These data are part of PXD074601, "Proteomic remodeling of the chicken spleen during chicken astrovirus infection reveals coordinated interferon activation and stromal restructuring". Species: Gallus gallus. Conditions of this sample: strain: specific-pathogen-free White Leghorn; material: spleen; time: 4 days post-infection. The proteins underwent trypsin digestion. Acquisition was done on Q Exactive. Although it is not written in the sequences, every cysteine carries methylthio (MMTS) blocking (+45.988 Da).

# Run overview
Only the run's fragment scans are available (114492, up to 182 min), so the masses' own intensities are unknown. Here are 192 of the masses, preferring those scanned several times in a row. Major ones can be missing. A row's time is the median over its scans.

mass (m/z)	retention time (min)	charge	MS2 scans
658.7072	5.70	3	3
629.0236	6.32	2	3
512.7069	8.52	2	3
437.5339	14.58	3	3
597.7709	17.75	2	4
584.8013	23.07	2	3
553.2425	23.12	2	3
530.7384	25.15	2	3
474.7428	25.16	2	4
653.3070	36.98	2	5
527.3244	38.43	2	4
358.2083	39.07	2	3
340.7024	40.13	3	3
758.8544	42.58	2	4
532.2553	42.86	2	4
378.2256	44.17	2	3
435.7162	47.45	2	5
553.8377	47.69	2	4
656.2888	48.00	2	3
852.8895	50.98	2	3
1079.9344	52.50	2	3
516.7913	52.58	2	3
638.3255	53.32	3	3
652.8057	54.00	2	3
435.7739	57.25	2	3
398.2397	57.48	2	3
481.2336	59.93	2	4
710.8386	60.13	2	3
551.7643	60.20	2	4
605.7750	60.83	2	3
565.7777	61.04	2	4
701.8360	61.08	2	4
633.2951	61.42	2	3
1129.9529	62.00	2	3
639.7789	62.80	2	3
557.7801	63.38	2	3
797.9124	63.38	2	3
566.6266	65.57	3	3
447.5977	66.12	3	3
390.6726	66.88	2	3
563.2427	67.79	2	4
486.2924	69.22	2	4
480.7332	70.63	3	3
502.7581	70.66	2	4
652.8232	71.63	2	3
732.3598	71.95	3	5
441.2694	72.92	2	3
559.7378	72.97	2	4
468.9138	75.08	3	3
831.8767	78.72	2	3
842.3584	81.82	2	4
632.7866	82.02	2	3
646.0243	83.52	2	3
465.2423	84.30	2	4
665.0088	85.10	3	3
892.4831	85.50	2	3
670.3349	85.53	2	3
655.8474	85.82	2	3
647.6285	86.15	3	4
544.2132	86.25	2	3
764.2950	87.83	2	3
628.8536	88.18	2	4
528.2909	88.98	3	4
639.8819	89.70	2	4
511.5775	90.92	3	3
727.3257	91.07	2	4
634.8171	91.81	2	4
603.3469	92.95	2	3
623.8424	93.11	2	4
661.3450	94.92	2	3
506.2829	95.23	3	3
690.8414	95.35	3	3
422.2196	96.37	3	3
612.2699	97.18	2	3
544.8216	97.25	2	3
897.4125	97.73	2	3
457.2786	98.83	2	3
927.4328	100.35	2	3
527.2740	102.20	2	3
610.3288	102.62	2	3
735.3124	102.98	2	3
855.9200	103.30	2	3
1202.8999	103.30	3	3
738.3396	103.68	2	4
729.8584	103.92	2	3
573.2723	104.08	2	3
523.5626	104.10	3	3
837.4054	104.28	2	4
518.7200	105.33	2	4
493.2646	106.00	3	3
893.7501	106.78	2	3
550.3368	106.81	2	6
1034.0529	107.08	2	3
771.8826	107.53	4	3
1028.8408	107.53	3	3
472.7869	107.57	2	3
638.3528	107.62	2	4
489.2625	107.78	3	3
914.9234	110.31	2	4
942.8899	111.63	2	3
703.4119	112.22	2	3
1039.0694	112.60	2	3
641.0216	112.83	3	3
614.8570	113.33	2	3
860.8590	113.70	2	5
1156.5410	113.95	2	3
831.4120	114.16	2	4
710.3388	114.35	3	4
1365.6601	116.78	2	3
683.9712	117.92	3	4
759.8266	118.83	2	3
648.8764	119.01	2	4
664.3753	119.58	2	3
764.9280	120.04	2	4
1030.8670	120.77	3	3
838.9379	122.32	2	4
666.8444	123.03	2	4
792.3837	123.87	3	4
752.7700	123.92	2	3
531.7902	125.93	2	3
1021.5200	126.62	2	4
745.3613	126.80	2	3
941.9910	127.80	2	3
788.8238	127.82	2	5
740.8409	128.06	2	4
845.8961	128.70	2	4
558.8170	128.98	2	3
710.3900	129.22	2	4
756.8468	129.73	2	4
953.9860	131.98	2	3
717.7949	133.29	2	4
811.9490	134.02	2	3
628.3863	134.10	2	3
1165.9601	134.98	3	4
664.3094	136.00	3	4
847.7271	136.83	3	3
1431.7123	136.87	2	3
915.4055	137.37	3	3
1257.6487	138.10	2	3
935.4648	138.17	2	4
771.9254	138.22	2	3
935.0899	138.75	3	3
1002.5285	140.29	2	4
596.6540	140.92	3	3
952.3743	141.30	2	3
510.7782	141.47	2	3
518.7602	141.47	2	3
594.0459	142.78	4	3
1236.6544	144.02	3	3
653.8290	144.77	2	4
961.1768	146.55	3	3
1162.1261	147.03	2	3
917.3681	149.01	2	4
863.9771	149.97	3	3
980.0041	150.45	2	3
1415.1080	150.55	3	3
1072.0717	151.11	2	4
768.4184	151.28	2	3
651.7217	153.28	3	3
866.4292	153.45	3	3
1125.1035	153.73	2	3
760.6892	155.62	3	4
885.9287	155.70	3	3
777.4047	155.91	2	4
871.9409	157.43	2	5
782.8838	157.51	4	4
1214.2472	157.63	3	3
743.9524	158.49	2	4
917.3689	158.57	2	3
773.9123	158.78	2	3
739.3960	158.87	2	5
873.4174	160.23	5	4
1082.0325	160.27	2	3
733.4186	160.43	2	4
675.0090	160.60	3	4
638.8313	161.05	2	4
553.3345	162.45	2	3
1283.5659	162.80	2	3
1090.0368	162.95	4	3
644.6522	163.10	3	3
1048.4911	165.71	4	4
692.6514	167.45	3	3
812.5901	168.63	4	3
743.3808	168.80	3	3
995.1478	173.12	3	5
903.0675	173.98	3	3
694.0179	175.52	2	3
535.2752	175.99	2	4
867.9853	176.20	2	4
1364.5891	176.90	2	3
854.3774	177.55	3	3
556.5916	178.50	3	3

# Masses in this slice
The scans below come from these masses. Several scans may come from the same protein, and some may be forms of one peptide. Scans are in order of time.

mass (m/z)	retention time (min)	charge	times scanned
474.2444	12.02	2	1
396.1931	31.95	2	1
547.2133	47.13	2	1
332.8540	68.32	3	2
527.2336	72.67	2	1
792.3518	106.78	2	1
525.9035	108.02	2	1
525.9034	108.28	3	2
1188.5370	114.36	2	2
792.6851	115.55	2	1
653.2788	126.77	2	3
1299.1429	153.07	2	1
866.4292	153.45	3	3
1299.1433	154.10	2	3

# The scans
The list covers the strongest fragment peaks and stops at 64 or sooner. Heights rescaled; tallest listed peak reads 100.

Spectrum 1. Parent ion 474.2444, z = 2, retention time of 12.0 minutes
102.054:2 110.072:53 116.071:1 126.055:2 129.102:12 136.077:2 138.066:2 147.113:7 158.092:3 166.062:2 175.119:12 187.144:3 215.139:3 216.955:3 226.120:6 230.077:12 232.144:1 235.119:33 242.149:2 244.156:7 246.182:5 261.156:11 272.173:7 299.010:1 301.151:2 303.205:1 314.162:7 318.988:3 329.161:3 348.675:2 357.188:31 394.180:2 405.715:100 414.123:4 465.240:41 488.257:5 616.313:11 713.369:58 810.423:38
First choice: HPPQQQGR
Probability: 99%
Interpreted peaks: 110.072 = Imm-H, 158.092 = y1-NH3, 175.119 = y1, 226.120 = internal PQ, 235.119 = b2, 314.162 = b3-H2O, 348.675 = y6-NH3++, 357.188 = y6++, 405.715 = y7++, 465.240 = precursor-H2O++, 488.257 = y4, 616.313 = y5, 713.369 = y6, 810.423 = y7

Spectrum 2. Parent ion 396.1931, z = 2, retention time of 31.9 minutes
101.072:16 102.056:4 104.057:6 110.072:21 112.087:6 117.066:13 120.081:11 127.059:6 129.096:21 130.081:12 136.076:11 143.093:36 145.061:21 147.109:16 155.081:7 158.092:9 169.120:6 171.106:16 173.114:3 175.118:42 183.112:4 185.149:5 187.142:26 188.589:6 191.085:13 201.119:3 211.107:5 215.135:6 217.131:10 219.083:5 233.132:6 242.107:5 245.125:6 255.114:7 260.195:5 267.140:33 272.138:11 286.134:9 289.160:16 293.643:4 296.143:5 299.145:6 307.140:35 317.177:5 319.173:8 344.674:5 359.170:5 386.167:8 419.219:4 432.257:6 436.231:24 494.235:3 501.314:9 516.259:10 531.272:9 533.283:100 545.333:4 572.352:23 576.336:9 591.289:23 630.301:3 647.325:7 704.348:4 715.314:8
First choice: SGNPFNR
Probability: 99%
Interpreted peaks: 112.087 = Imm-R-NH3, 117.066 = a2, 120.081 = Imm-F, 145.061 = b2, 158.092 = y1-NH3, 175.118 = y1, 272.138 = y2-NH3, 289.160 = y2, 359.170 = internal NPF, 436.231 = y3, 516.259 = y4-NH3, 533.283 = y4, 630.301 = y5-NH3, 647.325 = y5, 704.348 = y6

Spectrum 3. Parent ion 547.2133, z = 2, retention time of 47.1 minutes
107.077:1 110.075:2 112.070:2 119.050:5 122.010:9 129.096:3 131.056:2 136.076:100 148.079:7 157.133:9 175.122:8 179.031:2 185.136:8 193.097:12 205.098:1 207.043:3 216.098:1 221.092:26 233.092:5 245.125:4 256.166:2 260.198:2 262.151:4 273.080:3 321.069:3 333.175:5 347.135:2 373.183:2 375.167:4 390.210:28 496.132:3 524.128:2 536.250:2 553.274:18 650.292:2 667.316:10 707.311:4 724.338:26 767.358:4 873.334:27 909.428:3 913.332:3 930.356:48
First choice: YGCGNYGASR
Probability: 99%
Interpreted peaks: 136.076 = Imm-Y, 193.097 = a2, 216.098 = internal GAS, 221.092 = b2, 245.125 = y2-NH3, 262.151 = y2, 321.069 = internal CGN, 373.183 = y4-NH3, 390.210 = y4, 524.128 = b5-NH3, 536.250 = y5-NH3, 553.274 = y5, 650.292 = y6-NH3, 667.316 = y6, 707.311 = y7-NH3, 724.338 = y7, 873.334 = y8, 913.332 = y9-NH3, 930.356 = y9

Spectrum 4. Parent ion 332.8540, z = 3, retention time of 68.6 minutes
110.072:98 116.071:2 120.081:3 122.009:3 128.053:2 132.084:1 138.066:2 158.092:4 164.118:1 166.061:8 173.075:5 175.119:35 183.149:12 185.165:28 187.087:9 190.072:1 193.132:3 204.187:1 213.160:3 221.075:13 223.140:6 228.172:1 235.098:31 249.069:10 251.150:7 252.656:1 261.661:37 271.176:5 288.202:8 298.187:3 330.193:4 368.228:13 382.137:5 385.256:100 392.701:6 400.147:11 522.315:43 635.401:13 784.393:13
First choice: LVCIHPIR
Probability: 99%
Interpreted peaks: 110.072 = Imm-H, 158.092 = y1-NH3, 175.119 = y1, 185.165 = a2, 193.132 = y3++, 213.160 = b2, 251.150 = internal IH, 261.661 = y4++, 271.176 = y2-NH3, 288.202 = y2, 368.228 = y3-NH3, 385.256 = y3, 392.701 = y6++, 400.147 = internal CIH, 522.315 = y4, 635.401 = y5, 784.393 = y6

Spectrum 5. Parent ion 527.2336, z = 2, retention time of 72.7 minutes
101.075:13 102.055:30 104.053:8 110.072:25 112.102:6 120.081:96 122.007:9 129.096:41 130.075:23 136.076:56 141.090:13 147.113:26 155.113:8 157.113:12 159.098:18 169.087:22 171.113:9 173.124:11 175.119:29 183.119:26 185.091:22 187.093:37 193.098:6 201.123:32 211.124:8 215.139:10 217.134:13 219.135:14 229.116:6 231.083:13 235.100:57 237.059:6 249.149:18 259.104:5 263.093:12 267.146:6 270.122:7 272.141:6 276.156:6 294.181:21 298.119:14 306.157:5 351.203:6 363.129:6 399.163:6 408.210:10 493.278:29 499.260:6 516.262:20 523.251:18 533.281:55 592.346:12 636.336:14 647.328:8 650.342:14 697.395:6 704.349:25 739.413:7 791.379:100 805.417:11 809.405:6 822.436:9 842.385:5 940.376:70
Relative to scan 2, this peptide measures about 262.08 Da heavier. Recurring here: that scan's y1, y4, y5 and y6.
First choice: ICSGNPFNR
Probability: 99%
Interpreted peaks: 120.081 = Imm-F, 175.119 = y1, 259.104 = internal SGN, 267.146 = y4++, 516.262 = y4-NH3, 533.281 = y4, 647.328 = y5, 704.349 = y6, 791.379 = y7, 940.376 = y8

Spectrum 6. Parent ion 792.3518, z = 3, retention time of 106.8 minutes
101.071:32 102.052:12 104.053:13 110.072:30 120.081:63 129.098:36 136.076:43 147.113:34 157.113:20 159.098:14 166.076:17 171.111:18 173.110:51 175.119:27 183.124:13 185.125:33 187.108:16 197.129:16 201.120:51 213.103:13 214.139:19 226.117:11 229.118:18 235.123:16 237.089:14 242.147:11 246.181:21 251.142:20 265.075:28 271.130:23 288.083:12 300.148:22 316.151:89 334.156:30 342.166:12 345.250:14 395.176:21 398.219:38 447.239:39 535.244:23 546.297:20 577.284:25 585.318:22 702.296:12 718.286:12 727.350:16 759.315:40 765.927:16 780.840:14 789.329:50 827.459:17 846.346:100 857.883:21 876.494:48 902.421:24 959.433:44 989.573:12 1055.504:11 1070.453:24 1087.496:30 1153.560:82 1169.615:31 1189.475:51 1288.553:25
First choice: FFHN[Deamidated]GNAIDDGVQISGSGYCVK
Probability: 75%
Could also be: FFHNGN[Deamidated]AIDDGVQISGSGYCVK, probability 20%
The peaks do not settle the modification site.
Interpreted peaks, taking the likeliest candidate: 101.071 = Imm-Q, 110.072 = Imm-H, 120.081 = Imm-F, 136.076 = Imm-Y, 147.113 = y1, 246.181 = y2, 288.083 = internal DDG, 395.176 = y3, 535.244 = y10-H2O++, 702.296 = y6, 718.286 = b6, 759.315 = y7, 789.329 = b7, 846.346 = y8, 902.421 = b8, 959.433 = y9, 1070.453 = y10-NH3, 1087.496 = y10, 1189.475 = b11, 1288.553 = b12

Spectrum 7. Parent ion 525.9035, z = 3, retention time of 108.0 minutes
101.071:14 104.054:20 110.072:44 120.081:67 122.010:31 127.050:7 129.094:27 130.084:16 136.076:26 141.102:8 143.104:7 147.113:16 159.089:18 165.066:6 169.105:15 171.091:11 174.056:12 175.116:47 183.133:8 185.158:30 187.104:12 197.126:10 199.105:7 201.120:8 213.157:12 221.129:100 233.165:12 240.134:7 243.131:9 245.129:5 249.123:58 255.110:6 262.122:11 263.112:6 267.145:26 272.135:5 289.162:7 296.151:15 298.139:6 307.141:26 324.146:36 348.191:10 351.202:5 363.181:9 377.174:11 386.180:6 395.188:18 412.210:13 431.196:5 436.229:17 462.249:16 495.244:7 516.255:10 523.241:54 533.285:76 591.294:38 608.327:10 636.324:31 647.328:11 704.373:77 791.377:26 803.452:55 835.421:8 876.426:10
Against scan 5, the neutral mass is about 522.24 Da heavier. Shared peaks include scan 5's y1, y4, y4++, y5 and y7.
First choice: HWAQICSGNPFNR
Probability: 99%
Interpreted peaks: 101.071 = Imm-Q, 110.072 = Imm-H, 120.081 = Imm-F, 159.089 = Imm-W, 175.116 = y1, 262.122 = b4++, 267.145 = y4++, 272.135 = y2-NH3, 289.162 = y2, 296.151 = a2, 324.146 = b2, 377.174 = b3-H2O, 386.180 = internal WAQ, 395.188 = b3, 436.229 = y3, 495.244 = a4, 516.255 = y4-NH3, 523.241 = b4, 533.285 = y4, 608.327 = a5, 636.324 = b5, 647.328 = y5, 791.377 = y7
Probably co-isolated: TFVLEVMGR (2+, m/z 526.28): 249.123 = b2, 348.191 = b3, 363.181 = y3, 462.249 = y4, 591.294 = y5, 704.373 = y6

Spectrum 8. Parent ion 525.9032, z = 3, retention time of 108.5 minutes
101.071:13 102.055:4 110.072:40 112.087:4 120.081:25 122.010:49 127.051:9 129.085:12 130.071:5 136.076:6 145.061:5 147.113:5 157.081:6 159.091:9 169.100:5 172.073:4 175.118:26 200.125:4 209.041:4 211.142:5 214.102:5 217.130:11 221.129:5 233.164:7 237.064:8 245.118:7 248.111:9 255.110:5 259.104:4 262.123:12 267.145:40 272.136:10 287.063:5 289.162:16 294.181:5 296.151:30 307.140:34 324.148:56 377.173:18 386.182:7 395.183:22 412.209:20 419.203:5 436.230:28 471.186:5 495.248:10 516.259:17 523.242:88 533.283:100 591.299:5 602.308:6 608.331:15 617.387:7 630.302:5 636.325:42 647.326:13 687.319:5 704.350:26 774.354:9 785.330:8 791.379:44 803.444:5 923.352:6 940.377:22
Same precursor as scan 7. The peaks in common include that scan's b5, y1, y2, y3, y4, y4++, y5 and y7.
First choice: HWAQICSGNPFNR
Probability: 99%
Interpreted peaks: 101.071 = Imm-Q, 110.072 = Imm-H, 112.087 = Imm-R-NH3, 120.081 = Imm-F, 127.051 = internal SG-H2O, 145.061 = internal SG, 159.091 = Imm-W, 172.073 = internal GN, 175.118 = y1, 259.104 = internal SGN, 262.123 = b4++, 267.145 = y4++, 272.136 = y2-NH3, 289.162 = y2, 296.151 = a2, 324.148 = b2, 377.173 = b3-H2O, 386.182 = internal WAQ, 395.183 = b3, 419.203 = y3-NH3, 436.230 = y3, 495.248 = a4, 516.259 = y4-NH3, 523.242 = b4, 533.283 = y4, 608.331 = a5, 630.302 = y5-NH3, 636.325 = b5, 647.326 = y5, 687.319 = y6-NH3, 704.350 = y6, 774.354 = y7-NH3, 791.379 = y7, 923.352 = y8-NH3, 940.377 = y8

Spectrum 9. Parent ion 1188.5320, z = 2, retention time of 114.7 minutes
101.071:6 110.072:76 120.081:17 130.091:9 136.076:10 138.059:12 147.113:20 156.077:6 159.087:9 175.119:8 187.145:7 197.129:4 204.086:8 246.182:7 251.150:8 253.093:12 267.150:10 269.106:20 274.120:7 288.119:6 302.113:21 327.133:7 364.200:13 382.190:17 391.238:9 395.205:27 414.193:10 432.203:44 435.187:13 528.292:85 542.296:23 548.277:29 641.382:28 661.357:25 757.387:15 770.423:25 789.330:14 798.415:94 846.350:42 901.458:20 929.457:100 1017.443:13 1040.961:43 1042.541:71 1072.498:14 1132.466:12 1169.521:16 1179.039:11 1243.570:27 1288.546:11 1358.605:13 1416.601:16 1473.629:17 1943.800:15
First choice: FFHN[Deamidated]GNAIDDGVQISGSGYCVK via the M+1 peak
Probability: 75%
Could also be: FFHNGN[Deamidated]AIDDGVQISGSGYCVK via the M+1 peak, probability 15%
Interpreted peaks, taking the likeliest candidate: 101.071 = Imm-Q, 110.072 = Imm-H, 120.081 = Imm-F, 136.076 = Imm-Y, 147.113 = y1, 246.182 = y2, 267.150 = a2, 414.193 = b3-H2O, 432.203 = b3, 789.330 = b7, 846.350 = y8, 1017.443 = b9, 1040.961 = y20++, 1132.466 = b10, 1169.521 = y11-NH3, 1243.570 = y12, 1288.546 = b12, 1358.605 = y13, 1416.601 = b13, 1473.629 = y14

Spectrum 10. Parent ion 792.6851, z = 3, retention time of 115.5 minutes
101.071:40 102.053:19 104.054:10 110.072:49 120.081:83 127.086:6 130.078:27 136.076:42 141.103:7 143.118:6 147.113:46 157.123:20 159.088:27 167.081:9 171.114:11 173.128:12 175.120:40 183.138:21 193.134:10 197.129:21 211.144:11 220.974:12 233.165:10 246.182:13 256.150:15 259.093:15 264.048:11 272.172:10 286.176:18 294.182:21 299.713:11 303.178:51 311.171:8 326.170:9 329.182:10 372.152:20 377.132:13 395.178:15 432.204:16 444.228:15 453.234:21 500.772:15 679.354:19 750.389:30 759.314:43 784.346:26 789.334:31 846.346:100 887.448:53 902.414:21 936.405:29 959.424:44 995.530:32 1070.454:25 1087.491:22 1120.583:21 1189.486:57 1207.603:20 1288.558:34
First choice: FFHN[Deamidated]GNAIDDGVQISGSGYCVK via the M+1 peak
Probability: 70%
Could also be: FFHNGN[Deamidated]AIDDGVQISGSGYCVK via the M+1 peak, probability 15%
Interpreted peaks, taking the likeliest candidate: 101.071 = Imm-Q, 110.072 = Imm-H, 120.081 = Imm-F, 136.076 = Imm-Y, 147.113 = y1, 246.182 = y2, 311.171 = internal QIS-H2O, 329.182 = internal QIS, 395.178 = y3, 432.204 = b3, 759.314 = y7, 789.334 = b7, 846.346 = y8, 902.414 = b8, 959.424 = y9, 1070.454 = y10-NH3, 1087.491 = y10, 1189.486 = b11, 1288.558 = b12

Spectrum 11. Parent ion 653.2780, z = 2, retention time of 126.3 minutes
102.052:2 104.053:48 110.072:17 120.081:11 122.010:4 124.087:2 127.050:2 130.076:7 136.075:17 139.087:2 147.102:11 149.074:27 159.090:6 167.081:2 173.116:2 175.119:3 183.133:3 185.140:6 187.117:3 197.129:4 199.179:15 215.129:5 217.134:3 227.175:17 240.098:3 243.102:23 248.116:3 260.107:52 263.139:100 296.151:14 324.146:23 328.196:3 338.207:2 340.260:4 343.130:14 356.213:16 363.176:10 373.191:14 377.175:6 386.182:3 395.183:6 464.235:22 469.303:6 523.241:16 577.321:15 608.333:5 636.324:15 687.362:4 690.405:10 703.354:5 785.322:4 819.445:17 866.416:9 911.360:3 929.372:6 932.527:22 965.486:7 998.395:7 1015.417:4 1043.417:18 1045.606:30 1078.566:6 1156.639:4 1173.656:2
Relative to scan 8, this peptide measures about 270.15 Da lighter. The peaks in common include that scan's b2, b3, b4 and b5. Shifted by that mass: scan 8's y4 to 263.139 (y2 here), y5 to 377.175 (y3 here).
First choice: HWAQICSGNPF
Probability: 99%
Interpreted peaks: 110.072 = Imm-H, 120.081 = Imm-F, 159.090 = Imm-W, 263.139 = y2, 296.151 = a2, 324.146 = b2, 377.175 = y3, 386.182 = internal WAQ, 395.183 = b3, 523.241 = b4, 608.333 = a5, 636.324 = b5, 785.322 = b6, 929.372 = b8, 1015.417 = a9, 1043.417 = b9

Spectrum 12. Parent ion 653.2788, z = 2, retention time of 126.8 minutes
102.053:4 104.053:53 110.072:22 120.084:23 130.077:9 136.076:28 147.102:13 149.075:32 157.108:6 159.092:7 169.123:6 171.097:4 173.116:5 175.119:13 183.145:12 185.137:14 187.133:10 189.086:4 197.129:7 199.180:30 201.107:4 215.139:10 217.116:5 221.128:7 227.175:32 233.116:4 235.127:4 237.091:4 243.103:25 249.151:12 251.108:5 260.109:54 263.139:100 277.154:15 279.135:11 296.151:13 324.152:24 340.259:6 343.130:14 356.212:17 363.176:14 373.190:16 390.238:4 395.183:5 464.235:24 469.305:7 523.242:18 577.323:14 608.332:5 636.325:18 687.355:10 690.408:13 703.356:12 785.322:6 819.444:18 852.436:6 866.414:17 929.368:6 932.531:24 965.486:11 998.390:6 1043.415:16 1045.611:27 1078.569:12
Same precursor as scan 11 and at about the same time. Recurring here: scan 11's b3, b4, b5, b6, b8, b9 and y2.
First choice: HWAQICSGNPF
Probability: 99%
Interpreted peaks: 110.072 = Imm-H, 159.092 = Imm-W, 263.139 = y2, 296.151 = a2, 395.183 = b3, 523.242 = b4, 608.332 = a5, 636.325 = b5, 785.322 = b6, 929.368 = b8, 1043.415 = b9

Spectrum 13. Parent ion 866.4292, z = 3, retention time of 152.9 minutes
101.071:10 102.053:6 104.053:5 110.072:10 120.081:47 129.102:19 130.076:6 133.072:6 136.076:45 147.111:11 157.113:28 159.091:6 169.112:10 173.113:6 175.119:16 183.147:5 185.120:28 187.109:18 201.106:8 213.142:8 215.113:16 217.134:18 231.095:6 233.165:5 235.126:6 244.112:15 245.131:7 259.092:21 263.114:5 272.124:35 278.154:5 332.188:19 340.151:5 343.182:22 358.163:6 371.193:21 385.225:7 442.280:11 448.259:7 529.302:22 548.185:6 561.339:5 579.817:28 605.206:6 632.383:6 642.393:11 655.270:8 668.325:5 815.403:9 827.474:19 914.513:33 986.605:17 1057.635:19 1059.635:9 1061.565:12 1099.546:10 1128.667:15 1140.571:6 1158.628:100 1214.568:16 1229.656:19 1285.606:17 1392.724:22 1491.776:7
First choice: GVDVICTDGSIVYAPFSGQLSGPIR
Probability: 99%
Interpreted peaks: 101.071 = Imm-Q, 120.081 = Imm-F, 129.102 = a2, 136.076 = Imm-Y, 175.119 = y1, 217.134 = internal PF-CO, 245.131 = internal PF, 272.124 = b3, 371.193 = b4, 442.280 = y4, 529.302 = y5, 579.817 = y11++, 642.393 = y6, 827.474 = y8, 914.513 = y9, 1061.565 = y10, 1158.628 = y11, 1229.656 = y12, 1392.724 = y13, 1491.776 = y14
Probably co-isolated: EEVDQAAAGLLALGLMK (2+, m/z 864.96): 259.092 = b2, 278.154 = y2, 358.163 = b3, 448.259 = y4, 561.339 = y5, 632.383 = y6, 986.605 = y10

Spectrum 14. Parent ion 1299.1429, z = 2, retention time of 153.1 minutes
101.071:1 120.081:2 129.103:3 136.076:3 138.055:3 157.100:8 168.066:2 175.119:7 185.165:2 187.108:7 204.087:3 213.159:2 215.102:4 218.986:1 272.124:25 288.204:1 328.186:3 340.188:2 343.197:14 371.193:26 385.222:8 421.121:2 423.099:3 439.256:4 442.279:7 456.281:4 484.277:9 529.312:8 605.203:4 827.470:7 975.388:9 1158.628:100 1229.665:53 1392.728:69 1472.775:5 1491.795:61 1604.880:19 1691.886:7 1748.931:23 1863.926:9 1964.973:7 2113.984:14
The same neutral mass as scan 13, at another charge and at about the same time. The peaks in common include scan 13's y1, y4, y5, y8, y11, y12, y13 and y14.
First choice: GVDVICTDGSIVYAPFSGQLSGPIR
Probability: 99%
Interpreted peaks: 101.071 = Imm-Q, 120.081 = Imm-F, 129.103 = a2, 136.076 = Imm-Y, 157.100 = b2, 175.119 = y1, 185.165 = internal VI-CO, 187.108 = internal VD-CO, 213.159 = internal VI, 215.102 = internal VD, 272.124 = b3, 288.204 = y2, 328.186 = internal DVI, 343.197 = a4, 371.193 = b4, 423.099 = internal CTDG, 442.279 = y4, 456.281 = a5, 484.277 = b5, 529.312 = y5, 827.470 = y8, 975.388 = b10-H2O, 1158.628 = y11, 1229.665 = y12, 1392.728 = y13, 1491.795 = y14, 1604.880 = y15, 1748.931 = y17, 2113.984 = y20

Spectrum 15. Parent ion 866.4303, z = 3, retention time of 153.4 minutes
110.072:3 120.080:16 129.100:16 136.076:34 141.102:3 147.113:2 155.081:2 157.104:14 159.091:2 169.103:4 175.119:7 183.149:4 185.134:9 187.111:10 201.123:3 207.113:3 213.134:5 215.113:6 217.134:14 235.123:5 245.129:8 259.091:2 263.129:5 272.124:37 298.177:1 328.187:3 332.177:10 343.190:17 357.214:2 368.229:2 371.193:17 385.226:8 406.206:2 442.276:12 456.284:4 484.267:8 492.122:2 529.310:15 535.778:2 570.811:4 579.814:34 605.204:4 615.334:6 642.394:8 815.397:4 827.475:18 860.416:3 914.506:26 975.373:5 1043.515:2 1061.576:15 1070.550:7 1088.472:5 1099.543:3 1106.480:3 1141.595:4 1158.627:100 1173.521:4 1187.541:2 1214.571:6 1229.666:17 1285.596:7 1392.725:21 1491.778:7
Same neutral mass as scan 14, in a different charge state and at about the same time. Shared peaks include scan 14's b4, y1, y4, y5, y8, y11, y12 and y13.
First choice: GVDVICTDGSIVYAPFSGQLSGPIR
Probability: 99%
Interpreted peaks: 120.080 = Imm-F, 129.100 = a2, 136.076 = Imm-Y, 155.081 = internal GP, 175.119 = y1, 201.123 = internal SI, 217.134 = internal PF-CO, 245.129 = internal PF, 272.124 = b3, 328.187 = internal DVI, 357.214 = internal GSIV, 368.229 = y3-NH3, 371.193 = b4, 442.276 = y4, 529.310 = y5, 570.811 = y11-H2O++, 579.814 = y11++, 615.334 = y12++, 642.394 = y6, 827.475 = y8, 914.506 = y9, 1061.576 = y10, 1088.472 = b11-H2O, 1106.480 = b11, 1141.595 = y11-NH3, 1158.627 = y11, 1187.541 = b12-H2O, 1229.666 = y12, 1392.725 = y13

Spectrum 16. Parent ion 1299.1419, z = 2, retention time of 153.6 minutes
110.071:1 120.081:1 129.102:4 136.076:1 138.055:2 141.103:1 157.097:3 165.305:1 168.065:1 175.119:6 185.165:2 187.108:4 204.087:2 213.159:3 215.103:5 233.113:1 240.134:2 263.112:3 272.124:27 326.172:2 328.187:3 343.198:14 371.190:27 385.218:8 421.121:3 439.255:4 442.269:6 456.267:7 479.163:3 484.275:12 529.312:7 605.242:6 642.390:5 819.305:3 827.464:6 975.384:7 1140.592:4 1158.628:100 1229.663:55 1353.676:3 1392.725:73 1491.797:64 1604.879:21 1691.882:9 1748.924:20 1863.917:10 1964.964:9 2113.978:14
Same neutral mass as scan 15, at another charge and at about the same time. The peaks in common include that scan's y1, y4, y5, y6, y8, y11, y12 and y13.
First choice: GVDVICTDGSIVYAPFSGQLSGPIR
Probability: 99%
Interpreted peaks: 120.081 = Imm-F, 129.102 = a2, 136.076 = Imm-Y, 157.097 = b2, 175.119 = y1, 185.165 = internal VI-CO, 187.108 = internal VD-CO, 213.159 = internal VI, 215.103 = internal VD, 272.124 = b3, 328.187 = internal DVI, 343.198 = a4, 371.190 = b4, 442.269 = y4, 479.163 = internal ICTD, 484.275 = b5, 529.312 = y5, 642.390 = y6, 827.464 = y8, 975.384 = b10-H2O, 1158.628 = y11, 1229.663 = y12, 1392.725 = y13, 1491.797 = y14, 1604.879 = y15, 1691.882 = y16, 1748.924 = y17, 2113.978 = y20

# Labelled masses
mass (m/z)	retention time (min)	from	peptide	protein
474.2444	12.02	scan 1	HPPQQQGR	MIM1
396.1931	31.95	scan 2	SGNPFNR	MIM1
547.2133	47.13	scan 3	YGCGNYGASR	MIM1
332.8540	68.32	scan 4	LVCIHPIR	MIM1
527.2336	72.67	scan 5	ICSGNPFNR	MIM1
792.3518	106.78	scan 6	FFHN[Deamidated]GNAIDDGVQISGSGYCVK (site uncertain)	MIM1
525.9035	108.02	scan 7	HWAQICSGNPFNR	MIM1
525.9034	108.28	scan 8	HWAQICSGNPFNR	MIM1
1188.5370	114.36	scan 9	FFHN[Deamidated]GNAIDDGVQISGSGYCVK via the M+1 peak (uncertain)	MIM1
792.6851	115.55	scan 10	FFHN[Deamidated]GNAIDDGVQISGSGYCVK via the M+1 peak (uncertain)	MIM1
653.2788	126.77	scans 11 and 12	HWAQICSGNPF	MIM1
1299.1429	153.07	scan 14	GVDVICTDGSIVYAPFSGQLSGPIR	MIM1
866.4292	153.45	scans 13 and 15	GVDVICTDGSIVYAPFSGQLSGPIR	MIM1
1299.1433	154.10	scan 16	GVDVICTDGSIVYAPFSGQLSGPIR	MIM1

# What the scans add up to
- Scans 1, 2, 3, 4, 5, 6, 7, 8, 9, 10, 11, 12, 13, 14, 15 and 16: 9 peptides of Myeloid protein 1 (MIM1, P08940). These scans cover residues 24-44, 51-60 and 69-123 of its 326 residues.